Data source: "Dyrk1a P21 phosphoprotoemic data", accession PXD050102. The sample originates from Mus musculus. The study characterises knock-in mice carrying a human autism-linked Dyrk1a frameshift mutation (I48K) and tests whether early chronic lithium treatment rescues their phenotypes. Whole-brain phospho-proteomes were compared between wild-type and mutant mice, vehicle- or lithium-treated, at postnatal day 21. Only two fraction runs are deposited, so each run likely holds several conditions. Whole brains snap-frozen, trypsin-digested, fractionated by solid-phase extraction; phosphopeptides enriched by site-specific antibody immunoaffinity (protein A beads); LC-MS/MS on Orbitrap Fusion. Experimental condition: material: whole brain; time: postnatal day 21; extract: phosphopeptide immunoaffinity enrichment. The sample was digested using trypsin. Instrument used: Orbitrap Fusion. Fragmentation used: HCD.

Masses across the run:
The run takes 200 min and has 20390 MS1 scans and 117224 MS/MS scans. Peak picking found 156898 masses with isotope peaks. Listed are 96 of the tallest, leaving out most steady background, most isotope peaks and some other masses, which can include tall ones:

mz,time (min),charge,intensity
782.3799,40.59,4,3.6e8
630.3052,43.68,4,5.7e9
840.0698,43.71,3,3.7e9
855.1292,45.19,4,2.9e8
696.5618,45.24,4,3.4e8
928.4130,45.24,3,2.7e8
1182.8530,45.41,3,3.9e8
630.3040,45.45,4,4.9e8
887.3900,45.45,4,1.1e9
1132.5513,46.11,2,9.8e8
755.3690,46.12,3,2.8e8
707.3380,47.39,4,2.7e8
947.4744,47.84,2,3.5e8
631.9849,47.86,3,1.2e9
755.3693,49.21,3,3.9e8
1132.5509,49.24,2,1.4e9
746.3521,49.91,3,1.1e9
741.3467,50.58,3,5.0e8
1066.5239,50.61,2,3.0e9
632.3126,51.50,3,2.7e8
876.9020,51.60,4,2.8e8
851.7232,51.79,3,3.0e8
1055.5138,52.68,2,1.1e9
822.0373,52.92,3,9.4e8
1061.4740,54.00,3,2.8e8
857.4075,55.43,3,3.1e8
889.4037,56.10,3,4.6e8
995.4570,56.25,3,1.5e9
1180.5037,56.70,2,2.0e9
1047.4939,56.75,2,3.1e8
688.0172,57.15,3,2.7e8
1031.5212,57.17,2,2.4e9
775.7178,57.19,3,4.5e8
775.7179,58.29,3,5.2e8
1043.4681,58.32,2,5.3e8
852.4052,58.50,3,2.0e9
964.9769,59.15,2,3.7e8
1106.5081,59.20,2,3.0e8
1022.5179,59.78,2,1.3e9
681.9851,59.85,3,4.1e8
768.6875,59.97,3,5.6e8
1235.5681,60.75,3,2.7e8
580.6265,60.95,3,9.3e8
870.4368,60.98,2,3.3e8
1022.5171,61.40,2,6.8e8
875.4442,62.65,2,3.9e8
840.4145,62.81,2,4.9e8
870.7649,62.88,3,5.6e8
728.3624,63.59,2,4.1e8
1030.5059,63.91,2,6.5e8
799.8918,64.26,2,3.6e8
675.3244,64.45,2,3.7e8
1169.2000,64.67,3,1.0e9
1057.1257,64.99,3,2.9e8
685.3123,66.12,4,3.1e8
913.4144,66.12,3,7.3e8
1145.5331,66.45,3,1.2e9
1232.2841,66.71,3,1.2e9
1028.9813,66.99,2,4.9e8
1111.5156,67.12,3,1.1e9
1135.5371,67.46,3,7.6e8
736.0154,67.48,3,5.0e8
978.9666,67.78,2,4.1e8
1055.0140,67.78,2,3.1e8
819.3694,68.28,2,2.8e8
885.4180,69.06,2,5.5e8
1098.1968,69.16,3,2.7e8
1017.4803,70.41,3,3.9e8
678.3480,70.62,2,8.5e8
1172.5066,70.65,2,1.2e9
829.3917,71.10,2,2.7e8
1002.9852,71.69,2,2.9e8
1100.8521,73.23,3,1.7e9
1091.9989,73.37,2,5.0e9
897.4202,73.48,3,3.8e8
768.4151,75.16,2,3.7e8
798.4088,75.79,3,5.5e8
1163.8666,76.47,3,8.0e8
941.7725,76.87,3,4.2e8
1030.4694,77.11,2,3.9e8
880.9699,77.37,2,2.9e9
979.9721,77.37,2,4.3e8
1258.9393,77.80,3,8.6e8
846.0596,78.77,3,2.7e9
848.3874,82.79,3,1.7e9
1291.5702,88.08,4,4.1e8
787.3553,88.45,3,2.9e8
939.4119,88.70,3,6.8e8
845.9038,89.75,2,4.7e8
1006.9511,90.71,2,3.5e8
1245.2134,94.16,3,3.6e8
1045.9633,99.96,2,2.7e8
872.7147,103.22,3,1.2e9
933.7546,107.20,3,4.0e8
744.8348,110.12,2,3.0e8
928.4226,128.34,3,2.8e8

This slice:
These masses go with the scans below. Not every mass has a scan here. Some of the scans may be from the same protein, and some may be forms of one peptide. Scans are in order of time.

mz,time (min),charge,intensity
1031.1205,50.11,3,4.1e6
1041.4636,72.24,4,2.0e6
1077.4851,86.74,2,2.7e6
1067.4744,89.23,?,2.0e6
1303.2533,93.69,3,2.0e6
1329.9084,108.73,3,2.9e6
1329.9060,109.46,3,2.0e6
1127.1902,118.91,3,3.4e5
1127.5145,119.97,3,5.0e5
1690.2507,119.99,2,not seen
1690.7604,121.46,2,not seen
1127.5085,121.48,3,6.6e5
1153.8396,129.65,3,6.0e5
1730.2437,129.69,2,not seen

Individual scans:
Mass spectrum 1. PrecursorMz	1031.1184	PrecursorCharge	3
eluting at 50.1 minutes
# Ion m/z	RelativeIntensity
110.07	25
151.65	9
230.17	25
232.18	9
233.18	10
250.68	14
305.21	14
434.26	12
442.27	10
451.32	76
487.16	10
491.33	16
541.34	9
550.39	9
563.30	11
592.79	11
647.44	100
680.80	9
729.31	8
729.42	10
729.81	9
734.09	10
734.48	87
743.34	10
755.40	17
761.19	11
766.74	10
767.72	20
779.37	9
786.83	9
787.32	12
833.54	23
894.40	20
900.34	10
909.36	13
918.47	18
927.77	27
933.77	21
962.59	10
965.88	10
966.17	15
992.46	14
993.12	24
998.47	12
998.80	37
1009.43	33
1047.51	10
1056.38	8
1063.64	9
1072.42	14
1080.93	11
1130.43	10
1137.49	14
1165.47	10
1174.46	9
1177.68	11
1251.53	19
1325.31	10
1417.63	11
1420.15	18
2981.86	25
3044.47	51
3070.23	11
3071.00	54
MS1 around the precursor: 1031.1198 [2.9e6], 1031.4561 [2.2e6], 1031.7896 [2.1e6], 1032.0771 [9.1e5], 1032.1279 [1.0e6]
Proposed peptide: [+304.2071]-EESEDDQNHS[+79.9663]DEDNTEVSPVK[+304.2071] (very strong, 99%)
Assigned peaks: 451.32 is y1 +K[+304.2071], 550.39 is y2 +V, 647.44 is y3 +P, 734.48 is y4 +S, 833.54 is y5 +V, 962.59 is y6 +E, 1063.64 is y7 +T, 1177.68 is y8 +N, 434.26 is b1 +[+304.2071]-E, 563.30 is b2 +E, 779.37 is b4 +SE, 894.40 is b5 +D, 1009.43 is b6 +D, 1137.49 is b7 +Q, 1251.53 is b8 +N, 900.34 is b12^2, 729.31 is b10-H3PO4^2, 786.83 is b11-H3PO4^2, 965.88 is b14-H3PO4^2, 1056.38 is b15-H2O^2, 1080.93 is b16-H3PO4^2, 998.47 is p-H3PO4^3, 110.07 is imm H, 305.21 is intact tag, 729.81 is b10-H3PO4^2+i, 787.32 is b11-H3PO4^2+i, 998.80 is p-H3PO4^3+i

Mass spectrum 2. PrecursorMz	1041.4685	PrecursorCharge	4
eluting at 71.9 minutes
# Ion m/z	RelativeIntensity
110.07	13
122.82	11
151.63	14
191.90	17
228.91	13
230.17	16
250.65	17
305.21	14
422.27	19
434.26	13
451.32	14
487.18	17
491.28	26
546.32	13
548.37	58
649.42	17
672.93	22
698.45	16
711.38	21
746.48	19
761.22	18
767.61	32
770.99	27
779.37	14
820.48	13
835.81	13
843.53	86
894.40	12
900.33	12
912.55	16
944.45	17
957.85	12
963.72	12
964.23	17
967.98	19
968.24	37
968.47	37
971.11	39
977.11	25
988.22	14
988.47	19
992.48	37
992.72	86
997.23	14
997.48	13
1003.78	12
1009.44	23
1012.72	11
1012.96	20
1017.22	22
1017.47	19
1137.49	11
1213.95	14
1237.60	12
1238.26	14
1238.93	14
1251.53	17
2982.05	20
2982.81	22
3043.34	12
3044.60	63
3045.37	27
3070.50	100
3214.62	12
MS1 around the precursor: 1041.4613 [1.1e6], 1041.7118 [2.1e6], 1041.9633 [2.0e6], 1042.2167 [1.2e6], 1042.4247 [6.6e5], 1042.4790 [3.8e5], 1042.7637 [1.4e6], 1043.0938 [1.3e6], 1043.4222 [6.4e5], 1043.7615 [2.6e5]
Against scan 1, this peptide measures about 1071.51 Da heavier. Shared peaks include that scan's b1, b4, b5, b7, b8, b12^2 and y1.
Proposed peptide: [+304.2071]-EESEDDQNHS[+79.9663]DEDNTEVS[+79.9663]PVK[+304.2071]S[+79.9663]PPTPK[+304.2071] (strong, 90%) or [+304.2071]-EESEDDQNHS[+79.9663]DEDNT[+79.9663]EVSPVK[+304.2071]S[+79.9663]PPTPK[+304.2071] (very weak, 10%)
These differ only in where the modification sits.
Assigned peaks (first sequence): 451.32 is y1 +K[+304.2071], 548.37 is y2 +P, 649.42 is y3 +T, 746.48 is y4 +P, 843.53 is y5 +P, 422.27 is y5^2, 434.26 is b1 +[+304.2071]-E, 779.37 is b4 +ESE, 894.40 is b5 +D, 1137.49 is b7 +DQ, 1251.53 is b8 +N, 835.81 is b11^2 +HS[+79.9663]D, 900.33 is b12^2 +E, 957.85 is b13^2 +D, 912.55 is y6-H3PO4, 672.93 is y7-H3PO4^2, 770.99 is y9-H3PO4^2, 110.07 is imm H, 305.21 is intact tag

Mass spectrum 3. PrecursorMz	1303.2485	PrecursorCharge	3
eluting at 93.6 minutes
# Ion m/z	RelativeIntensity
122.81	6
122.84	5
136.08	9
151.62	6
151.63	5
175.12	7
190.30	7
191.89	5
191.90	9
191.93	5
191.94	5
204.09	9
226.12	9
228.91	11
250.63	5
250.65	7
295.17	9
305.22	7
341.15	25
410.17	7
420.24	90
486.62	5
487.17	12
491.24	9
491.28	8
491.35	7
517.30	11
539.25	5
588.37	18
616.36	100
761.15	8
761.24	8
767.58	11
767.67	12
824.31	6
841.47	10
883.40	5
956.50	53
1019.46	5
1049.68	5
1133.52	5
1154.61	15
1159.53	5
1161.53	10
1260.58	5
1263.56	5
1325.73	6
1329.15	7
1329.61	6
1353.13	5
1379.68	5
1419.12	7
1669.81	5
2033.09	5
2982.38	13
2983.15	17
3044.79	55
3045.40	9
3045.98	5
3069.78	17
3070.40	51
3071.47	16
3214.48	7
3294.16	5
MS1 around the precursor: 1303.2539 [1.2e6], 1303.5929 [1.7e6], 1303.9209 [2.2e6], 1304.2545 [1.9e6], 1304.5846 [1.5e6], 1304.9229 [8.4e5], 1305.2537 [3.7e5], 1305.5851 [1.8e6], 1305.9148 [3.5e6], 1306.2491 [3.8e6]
Proposed peptide: [+304.2071]-DPVPQDPTPQNLAC[+57.0215]HHSQESLTSQES[+79.9663]EDTYL (very weak, 15%) or [+304.2071]-DPVPQDPTPQNLAC[+57.0215]HHSQESLTS[+79.9663]QESEDTYL (very weak, 10%) or [+304.2071]-DPVPQDPTPQNLAC[+57.0215]HHSQES[+79.9663]LTSQESEDTYL (very weak, 10%) or [+304.2071]-DPVPQDPTPQNLAC[+57.0215]HHS[+79.9663]QESLTSQESEDTYL (very weak, 10%)
These differ only in where the modification sits.
Assigned peaks (first sequence): 295.17 is y2 +YL, 420.24 is b1 +[+304.2071]-D, 517.30 is b2 +P, 616.36 is b3 +V, 841.47 is b5 +PQ, 956.50 is b6 +D, 1154.61 is b8 +PT, 588.37 is a3, 341.15 is internal PQD, 539.25 is internal PQDPT, 136.08 is imm Y, 305.22 is intact tag

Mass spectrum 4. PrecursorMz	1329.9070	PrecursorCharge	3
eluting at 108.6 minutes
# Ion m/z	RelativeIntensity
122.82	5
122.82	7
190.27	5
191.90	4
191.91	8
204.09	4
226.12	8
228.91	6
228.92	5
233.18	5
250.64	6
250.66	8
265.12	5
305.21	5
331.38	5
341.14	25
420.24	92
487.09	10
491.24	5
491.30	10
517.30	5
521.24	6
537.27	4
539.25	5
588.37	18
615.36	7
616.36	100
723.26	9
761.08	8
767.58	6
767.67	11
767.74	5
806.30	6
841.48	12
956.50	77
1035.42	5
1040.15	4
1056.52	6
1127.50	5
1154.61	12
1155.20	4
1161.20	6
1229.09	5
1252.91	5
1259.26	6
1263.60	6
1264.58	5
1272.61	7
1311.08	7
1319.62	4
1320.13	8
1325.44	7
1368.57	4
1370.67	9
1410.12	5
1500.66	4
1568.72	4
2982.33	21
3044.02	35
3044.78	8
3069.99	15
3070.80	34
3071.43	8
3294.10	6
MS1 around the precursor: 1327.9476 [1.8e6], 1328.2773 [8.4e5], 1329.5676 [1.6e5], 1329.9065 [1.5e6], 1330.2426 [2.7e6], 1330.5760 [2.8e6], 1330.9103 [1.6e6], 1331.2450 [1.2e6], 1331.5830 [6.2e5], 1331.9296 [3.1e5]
Proposed peptide: [+304.2071]-DPVPQDPTPQNLAC[+57.0215]HHSQES[+79.9663]LTSQES[+79.9663]EDTYL (very weak, 10%) or [+304.2071]-DPVPQDPTPQNLAC[+57.0215]HHS[+79.9663]QESLTSQES[+79.9663]EDTYL (very weak, 10%) or [+304.2071]-DPVPQDPTPQNLAC[+57.0215]HHSQES[+79.9663]LTS[+79.9663]QESEDTYL (very weak, 10%) or [+304.2071]-DPVPQDPTPQNLAC[+57.0215]HHS[+79.9663]QESLTS[+79.9663]QESEDTYL (very weak, 5%)
These differ only in where the modification sits.
Assigned peaks (first sequence): 420.24 is b1 +[+304.2071]-D, 517.30 is b2 +P, 616.36 is b3 +V, 841.48 is b5 +PQ, 956.50 is b6 +D, 1154.61 is b8 +PT, 1056.52 is b16^2, 1368.57 is y23-H3PO4^2, 1319.62 is b21-H3PO4^2, 588.37 is a3, 226.12 is internal PQ, 265.12 is internal TY, 341.14 is internal PQD, 537.27 is internal PVPQD, 539.25 is internal PQDPT, 305.21 is intact tag, 1320.13 is b21-H3PO4^2+i

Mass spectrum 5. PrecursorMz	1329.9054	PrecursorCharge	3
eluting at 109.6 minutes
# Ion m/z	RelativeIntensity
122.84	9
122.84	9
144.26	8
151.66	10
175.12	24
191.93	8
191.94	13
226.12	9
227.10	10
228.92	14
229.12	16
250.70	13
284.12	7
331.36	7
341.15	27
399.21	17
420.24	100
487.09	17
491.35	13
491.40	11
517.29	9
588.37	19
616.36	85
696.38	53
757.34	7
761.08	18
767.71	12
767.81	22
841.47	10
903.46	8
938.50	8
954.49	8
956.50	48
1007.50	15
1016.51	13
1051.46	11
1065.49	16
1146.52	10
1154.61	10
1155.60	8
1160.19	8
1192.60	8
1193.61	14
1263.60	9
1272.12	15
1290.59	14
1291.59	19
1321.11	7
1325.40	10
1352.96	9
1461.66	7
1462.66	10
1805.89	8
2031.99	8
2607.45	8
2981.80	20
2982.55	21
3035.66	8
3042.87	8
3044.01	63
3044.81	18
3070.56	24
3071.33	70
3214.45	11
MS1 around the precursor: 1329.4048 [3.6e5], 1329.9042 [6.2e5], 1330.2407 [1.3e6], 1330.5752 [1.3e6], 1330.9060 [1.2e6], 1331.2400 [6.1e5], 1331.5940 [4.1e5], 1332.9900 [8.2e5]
Proposed peptide: [+304.2071]-DPVPQDPTPQNLAC[+57.0215]HHSQESLTS[+79.9663]QES[+79.9663]EDTYL (very weak, 15%) or [+304.2071]-DPVPQDPTPQNLAC[+57.0215]HHSQESLTS[+79.9663]QESEDT[+79.9663]YL (very weak, 10%) or [+304.2071]-DPVPQDPTPQNLAC[+57.0215]HHSQESLT[+79.9663]SQES[+79.9663]EDTYL (very weak, 5%) or [+304.2071]-DPVPQDPTPQNLAC[+57.0215]HHSQES[+79.9663]LTSQES[+79.9663]EDTYL (very weak, 5%)
These differ only in where the modification sits.
Assigned peaks (first sequence): 420.24 is b1 +[+304.2071]-D, 517.29 is b2 +P, 616.36 is b3 +V, 841.47 is b5 +PQ, 956.50 is b6 +D, 1154.61 is b8 +PT, 1272.12 is b20^2, 1462.66 is b23^2 +LTS[+79.9663], 938.50 is b6-H2O, 1263.60 is b20-NH3^2, 588.37 is a3, 341.15 is internal PQD

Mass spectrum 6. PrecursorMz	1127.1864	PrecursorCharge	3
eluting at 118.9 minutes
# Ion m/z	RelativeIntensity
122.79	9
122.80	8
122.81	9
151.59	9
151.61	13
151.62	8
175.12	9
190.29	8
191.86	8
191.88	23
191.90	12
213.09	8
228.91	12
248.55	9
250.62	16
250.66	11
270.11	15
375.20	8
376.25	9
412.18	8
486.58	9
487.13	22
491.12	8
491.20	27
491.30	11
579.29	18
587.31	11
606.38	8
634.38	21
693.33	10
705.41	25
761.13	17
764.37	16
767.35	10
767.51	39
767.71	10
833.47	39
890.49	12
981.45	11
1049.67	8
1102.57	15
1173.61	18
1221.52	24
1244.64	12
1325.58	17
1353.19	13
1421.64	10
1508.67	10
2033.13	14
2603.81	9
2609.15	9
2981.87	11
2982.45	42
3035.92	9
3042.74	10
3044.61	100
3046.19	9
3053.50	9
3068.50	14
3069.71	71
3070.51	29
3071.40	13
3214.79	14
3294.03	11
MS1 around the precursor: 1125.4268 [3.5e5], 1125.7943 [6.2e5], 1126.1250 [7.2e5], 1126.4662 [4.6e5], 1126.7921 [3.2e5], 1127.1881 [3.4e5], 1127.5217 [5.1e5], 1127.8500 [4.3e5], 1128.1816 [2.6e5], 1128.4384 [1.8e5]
Proposed peptide: [+304.2071]-ESLAQGPDAATADELSSLGS[+79.9663]DSEANGFAER (weak, 55%) or [+304.2071]-ESLAQGPDAATADELSSLGSDS[+79.9663]EANGFAER (weak, 40%)
These differ only in where the modification sits.
Assigned peaks (first sequence): 175.12 is y1 +R, 375.20 is y3 +AE, 579.29 is y5 +GF, 693.33 is y6 +N, 764.37 is y7 +A, 634.38 is b3 +[+304.2071]-ESL, 705.41 is b4 +A, 833.47 is b5 +Q, 890.49 is b6 +G, 1102.57 is b8 +PD, 1173.61 is b9 +A, 1244.64 is b10 +A, 1221.52 is y12-H3PO4, 1421.64 is y14-H3PO4, 1508.67 is y15-H3PO4, 606.38 is a3, 270.11 is internal GPD

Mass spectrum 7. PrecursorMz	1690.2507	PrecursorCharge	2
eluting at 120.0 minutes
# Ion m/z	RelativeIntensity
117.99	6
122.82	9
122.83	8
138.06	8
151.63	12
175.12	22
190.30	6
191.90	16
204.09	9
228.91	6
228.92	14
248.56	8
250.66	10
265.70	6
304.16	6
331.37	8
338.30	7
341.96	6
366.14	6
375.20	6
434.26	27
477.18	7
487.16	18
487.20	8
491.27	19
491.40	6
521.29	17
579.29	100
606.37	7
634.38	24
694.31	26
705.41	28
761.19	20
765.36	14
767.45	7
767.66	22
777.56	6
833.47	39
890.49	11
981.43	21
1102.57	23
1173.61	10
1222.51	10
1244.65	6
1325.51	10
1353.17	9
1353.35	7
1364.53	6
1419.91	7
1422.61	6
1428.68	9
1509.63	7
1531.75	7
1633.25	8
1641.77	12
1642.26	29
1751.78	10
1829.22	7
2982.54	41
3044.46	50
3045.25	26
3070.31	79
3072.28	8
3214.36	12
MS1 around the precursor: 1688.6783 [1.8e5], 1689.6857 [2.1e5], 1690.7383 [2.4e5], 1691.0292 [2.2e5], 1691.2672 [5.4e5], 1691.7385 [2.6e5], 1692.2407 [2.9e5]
Proposed peptide: [+304.2071]-ESLAQGPDAATADELS[+79.9663]SLGSDSEANGFAER (weak, 50%) or [+304.2071]-ESLAQGPDAAT[+79.9663]ADELSSLGSDSEANGFAER (very weak, 15%) or [+304.2071]-ESLAQGPDAATADELSS[+79.9663]LGSDSEANGFAER (very weak, 10%)
These differ only in where the modification sits.
Assigned peaks (first sequence): 175.12 is y1 +R, 304.16 is y2 +E, 375.20 is y3 +A, 579.29 is y5 +GF, 434.26 is b1 +[+304.2071]-E, 521.29 is b2 +S, 634.38 is b3 +L, 705.41 is b4 +A, 833.47 is b5 +Q, 890.49 is b6 +G, 1102.57 is b8 +PD, 1173.61 is b9 +A, 1244.65 is b10 +A, 1531.75 is b13 +TAD, 1222.51 is y12-NH3, 1422.61 is y14-NH3, 606.37 is a3

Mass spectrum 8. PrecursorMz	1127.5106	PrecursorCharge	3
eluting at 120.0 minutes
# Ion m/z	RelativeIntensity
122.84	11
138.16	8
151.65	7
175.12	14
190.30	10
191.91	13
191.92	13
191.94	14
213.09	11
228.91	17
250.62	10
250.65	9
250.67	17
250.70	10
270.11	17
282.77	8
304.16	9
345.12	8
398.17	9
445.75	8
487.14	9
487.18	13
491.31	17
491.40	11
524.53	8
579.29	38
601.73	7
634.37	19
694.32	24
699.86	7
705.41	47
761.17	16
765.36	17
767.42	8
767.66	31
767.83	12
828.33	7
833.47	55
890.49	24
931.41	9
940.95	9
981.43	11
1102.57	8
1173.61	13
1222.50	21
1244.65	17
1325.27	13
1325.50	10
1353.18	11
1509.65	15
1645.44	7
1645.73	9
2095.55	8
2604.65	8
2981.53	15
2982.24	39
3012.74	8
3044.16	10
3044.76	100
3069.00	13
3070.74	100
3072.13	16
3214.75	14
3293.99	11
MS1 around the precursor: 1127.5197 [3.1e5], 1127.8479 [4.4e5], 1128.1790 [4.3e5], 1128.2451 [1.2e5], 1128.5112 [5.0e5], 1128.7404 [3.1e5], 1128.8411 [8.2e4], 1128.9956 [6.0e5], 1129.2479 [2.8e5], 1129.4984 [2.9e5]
Proposed peptide: [+304.2071]-ESLAQGPDAAT[+79.9663]ADELSSLGSDSEAN[+0.9840]GFAER (strong, 90%)
Assigned peaks: 175.12 is y1 +R, 304.16 is y2 +E, 579.29 is y5 +GFA, 694.32 is y6 +N[+0.9840], 765.36 is y7 +A, 981.43 is y9 +SE, 634.37 is b3 +[+304.2071]-ESL, 705.41 is b4 +A, 833.47 is b5 +Q, 890.49 is b6 +G, 1102.57 is b8 +PD, 1173.61 is b9 +A, 1244.65 is b10 +A, 1222.50 is y12-H2O, 1509.65 is y15-H2O, 270.11 is internal GPD, 398.17 is internal QGPD

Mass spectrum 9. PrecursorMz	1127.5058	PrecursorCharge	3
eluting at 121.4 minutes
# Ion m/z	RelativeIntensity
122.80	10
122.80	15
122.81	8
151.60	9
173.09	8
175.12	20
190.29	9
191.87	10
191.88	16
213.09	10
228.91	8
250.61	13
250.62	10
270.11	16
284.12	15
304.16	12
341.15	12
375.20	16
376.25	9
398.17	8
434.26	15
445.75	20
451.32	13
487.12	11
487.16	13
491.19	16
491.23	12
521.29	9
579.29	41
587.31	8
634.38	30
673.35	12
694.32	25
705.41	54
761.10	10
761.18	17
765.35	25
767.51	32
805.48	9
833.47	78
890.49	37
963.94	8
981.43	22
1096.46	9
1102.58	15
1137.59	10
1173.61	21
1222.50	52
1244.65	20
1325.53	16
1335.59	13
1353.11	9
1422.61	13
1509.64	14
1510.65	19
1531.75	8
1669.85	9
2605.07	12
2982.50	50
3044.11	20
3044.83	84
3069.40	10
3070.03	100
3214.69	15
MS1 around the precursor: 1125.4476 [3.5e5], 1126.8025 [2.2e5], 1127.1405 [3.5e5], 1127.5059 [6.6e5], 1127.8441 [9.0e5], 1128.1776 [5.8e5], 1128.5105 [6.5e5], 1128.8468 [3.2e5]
Same precursor as scan 8. A modification may sit on another residue here, which would move the fragments between the two sites. The peaks in common include scan 8's b9, b10, y1, y2, y5, y6, y7 and y9.
Proposed peptide: [+304.2071]-ESLAQGPDAATADELS[+79.9663]SLGSDSEAN[+0.9840]GFAER (strong, 90%)
Assigned peaks: 175.12 is y1 +R, 304.16 is y2 +E, 375.20 is y3 +A, 579.29 is y5 +GF, 694.32 is y6 +N[+0.9840], 765.35 is y7 +A, 981.43 is y9 +SE, 1096.46 is y10 +D, 434.26 is b1 +[+304.2071]-E, 521.29 is b2 +S, 634.38 is b3 +L, 705.41 is b4 +A, 833.47 is b5 +Q, 890.49 is b6 +G, 1102.58 is b8 +PD, 1173.61 is b9 +A, 1244.65 is b10 +A, 1531.75 is b13 +TAD, 1222.50 is y12-H2O, 1335.59 is y13-H2O, 1422.61 is y14-H2O, 1509.64 is y15-H3PO4, 805.48 is a5, 173.09 is internal AT, 213.09 is internal PD, 270.11 is internal GPD, 284.12 is internal PDA, 341.15 is internal GPDA, 398.17 is internal QGPD, 1510.65 is y15-H3PO4+i

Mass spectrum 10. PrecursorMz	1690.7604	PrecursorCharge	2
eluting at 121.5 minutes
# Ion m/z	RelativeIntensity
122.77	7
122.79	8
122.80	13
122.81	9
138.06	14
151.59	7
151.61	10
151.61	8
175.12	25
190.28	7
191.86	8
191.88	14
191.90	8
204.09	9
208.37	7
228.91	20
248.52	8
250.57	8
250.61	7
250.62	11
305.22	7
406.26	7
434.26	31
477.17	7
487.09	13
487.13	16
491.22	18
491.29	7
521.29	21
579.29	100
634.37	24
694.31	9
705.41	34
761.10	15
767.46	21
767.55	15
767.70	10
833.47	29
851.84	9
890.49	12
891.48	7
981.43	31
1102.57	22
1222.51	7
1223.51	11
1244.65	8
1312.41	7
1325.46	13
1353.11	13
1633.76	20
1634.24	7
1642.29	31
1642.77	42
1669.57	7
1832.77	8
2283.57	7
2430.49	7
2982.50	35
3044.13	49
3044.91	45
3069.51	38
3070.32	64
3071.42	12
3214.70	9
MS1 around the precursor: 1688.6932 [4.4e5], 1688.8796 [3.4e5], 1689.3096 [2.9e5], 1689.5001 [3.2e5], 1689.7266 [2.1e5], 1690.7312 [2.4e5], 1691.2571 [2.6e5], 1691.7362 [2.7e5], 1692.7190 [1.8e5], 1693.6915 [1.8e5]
The same neutral mass as scan 8, at another charge. The peaks in common include scan 8's b5, b6, b8, b10, y1, y5, y6 and y9.
Proposed peptide: [+304.2071]-ESLAQGPDAAT[+79.9663]ADELSSLGSDSEAN[+0.9840]GFAER (strong, 90%)
Assigned peaks: 175.12 is y1 +R, 579.29 is y5, 694.31 is y6 +N[+0.9840], 981.43 is y9 +SEA, 434.26 is b1 +[+304.2071]-E, 521.29 is b2 +S, 634.37 is b3 +L, 705.41 is b4 +A, 833.47 is b5 +Q, 890.49 is b6 +G, 1102.57 is b8 +PD, 1244.65 is b10 +AA, 1222.51 is y12-H2O, 406.26 is a1, 305.22 is intact tag

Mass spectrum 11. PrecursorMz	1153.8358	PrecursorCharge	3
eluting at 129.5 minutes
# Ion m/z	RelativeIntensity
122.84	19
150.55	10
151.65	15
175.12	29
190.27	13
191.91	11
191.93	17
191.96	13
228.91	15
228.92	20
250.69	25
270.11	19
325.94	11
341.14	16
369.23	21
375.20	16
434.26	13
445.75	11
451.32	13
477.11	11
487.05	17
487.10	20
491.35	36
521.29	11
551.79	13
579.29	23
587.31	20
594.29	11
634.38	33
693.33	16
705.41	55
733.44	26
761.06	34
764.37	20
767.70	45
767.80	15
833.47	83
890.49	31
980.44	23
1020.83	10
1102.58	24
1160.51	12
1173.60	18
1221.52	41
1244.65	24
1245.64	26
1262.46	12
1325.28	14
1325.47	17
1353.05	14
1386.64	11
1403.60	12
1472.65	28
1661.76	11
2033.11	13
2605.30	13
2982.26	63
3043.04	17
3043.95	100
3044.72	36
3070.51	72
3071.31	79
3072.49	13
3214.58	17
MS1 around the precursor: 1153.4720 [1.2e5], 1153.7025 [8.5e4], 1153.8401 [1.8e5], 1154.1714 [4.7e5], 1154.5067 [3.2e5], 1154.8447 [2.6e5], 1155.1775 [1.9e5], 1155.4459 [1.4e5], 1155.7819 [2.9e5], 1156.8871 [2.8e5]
Proposed peptide: [+304.2071]-ESLAQGPDAATADELS[+79.9663]SLGS[+79.9663]DSEANGFAER (weak, 45%) or [+304.2071]-ESLAQGPDAATADELSS[+79.9663]LGS[+79.9663]DSEANGFAER (very weak, 35%) or [+304.2071]-ESLAQGPDAAT[+79.9663]ADELSSLGS[+79.9663]DSEANGFAER (very weak, 15%)
These differ only in where the modification sits.
Assigned peaks (first sequence): 175.12 is y1 +R, 375.20 is y3 +AE, 579.29 is y5 +GF, 693.33 is y6 +N, 764.37 is y7 +A, 980.44 is y9 +SE, 1262.46 is y11 +S[+79.9663]D, 434.26 is b1 +[+304.2071]-E, 521.29 is b2 +S, 634.38 is b3 +L, 705.41 is b4 +A, 833.47 is b5 +Q, 890.49 is b6 +G, 1102.58 is b8 +PD, 1173.60 is b9 +A, 1244.65 is b10 +A, 1221.52 is y12-H3PO4, 270.11 is internal GPD, 341.14 is internal GPDA

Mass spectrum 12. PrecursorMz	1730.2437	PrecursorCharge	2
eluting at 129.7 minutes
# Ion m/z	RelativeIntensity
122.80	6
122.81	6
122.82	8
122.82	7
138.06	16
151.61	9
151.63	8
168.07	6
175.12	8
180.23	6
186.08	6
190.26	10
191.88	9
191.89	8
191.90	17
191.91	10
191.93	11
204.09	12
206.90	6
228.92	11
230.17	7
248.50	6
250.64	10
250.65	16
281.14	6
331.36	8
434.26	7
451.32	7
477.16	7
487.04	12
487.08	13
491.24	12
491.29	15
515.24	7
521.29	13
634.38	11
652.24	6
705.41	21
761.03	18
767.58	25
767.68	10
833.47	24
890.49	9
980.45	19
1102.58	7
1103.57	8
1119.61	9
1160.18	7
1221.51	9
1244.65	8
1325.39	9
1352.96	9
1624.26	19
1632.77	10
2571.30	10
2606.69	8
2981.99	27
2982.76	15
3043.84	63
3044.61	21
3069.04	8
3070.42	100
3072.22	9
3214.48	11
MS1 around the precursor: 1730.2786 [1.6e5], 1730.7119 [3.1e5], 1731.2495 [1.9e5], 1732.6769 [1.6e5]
Proposed peptide: [+304.2071]-ESLAQGPDAATADELS[+79.9663]SLGS[+79.9663]DSEANGFAER (very weak, 35%) or [+304.2071]-ESLAQGPDAATADELSS[+79.9663]LGS[+79.9663]DSEANGFAER (very weak, 25%) or [+304.2071]-ESLAQGPDAAT[+79.9663]ADELSSLGS[+79.9663]DSEANGFAER (very weak, 20%)
These differ only in where the modification sits.
Assigned peaks (first sequence): 175.12 is y1 +R, 980.45 is y9, 434.26 is b1 +[+304.2071]-E, 521.29 is b2 +S, 634.38 is b3 +L, 705.41 is b4 +A, 833.47 is b5 +Q, 890.49 is b6 +G, 1102.58 is b8 +PD, 1244.65 is b10 +AA, 1221.51 is y12-H3PO4, 1103.57 is b8+i

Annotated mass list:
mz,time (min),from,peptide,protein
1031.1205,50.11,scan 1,[+304.2071]-EESEDDQNHS[+79.9663]DEDNTEVSPVK[+304.2071],Rasgrf1
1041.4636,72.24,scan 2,[+304.2071]-EESEDDQNHS[+79.9663]DEDNTEVS[+79.9663]PVK[+304.2071]S[+79.9663]PPTPK[+304.2071] (site uncertain),Rasgrf1
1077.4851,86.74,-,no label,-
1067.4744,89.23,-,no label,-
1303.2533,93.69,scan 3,[+304.2071]-DPVPQDPTPQNLAC[+57.0215]HHSQESLTSQES[+79.9663]EDTYL (only a guess),"Tbc1d10a, if the peptide is right"
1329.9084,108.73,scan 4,[+304.2071]-DPVPQDPTPQNLAC[+57.0215]HHSQES[+79.9663]LTSQES[+79.9663]EDTYL (only a guess),"Tbc1d10a, if the peptide is right"
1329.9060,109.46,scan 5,[+304.2071]-DPVPQDPTPQNLAC[+57.0215]HHSQESLTS[+79.9663]QES[+79.9663]EDTYL (only a guess),"Tbc1d10a, if the peptide is right"
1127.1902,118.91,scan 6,[+304.2071]-ESLAQGPDAATADELSSLGS[+79.9663]DSEANGFAER (site uncertain),Tbc1d10a
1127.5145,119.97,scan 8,[+304.2071]-ESLAQGPDAAT[+79.9663]ADELSSLGSDSEAN[+0.9840]GFAER,Tbc1d10a
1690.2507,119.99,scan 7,[+304.2071]-ESLAQGPDAATADELS[+79.9663]SLGSDSEANGFAER (uncertain),"Tbc1d10a, if the peptide is right"
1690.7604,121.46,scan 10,[+304.2071]-ESLAQGPDAAT[+79.9663]ADELSSLGSDSEAN[+0.9840]GFAER,Tbc1d10a
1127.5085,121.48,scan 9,[+304.2071]-ESLAQGPDAATADELS[+79.9663]SLGSDSEAN[+0.9840]GFAER,Tbc1d10a
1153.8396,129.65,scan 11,[+304.2071]-ESLAQGPDAATADELS[+79.9663]SLGS[+79.9663]DSEANGFAER (site uncertain),Tbc1d10a
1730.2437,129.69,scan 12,[+304.2071]-ESLAQGPDAATADELS[+79.9663]SLGS[+79.9663]DSEANGFAER (only a guess),"Tbc1d10a, if the peptide is right"

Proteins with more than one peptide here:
- Scans 1 and 2: 2 peptides of Ras-specific guanine nucleotide-releasing factor 1 (Rasgrf1, P27671). These scans cover residues 828-854 of its 1262 residues.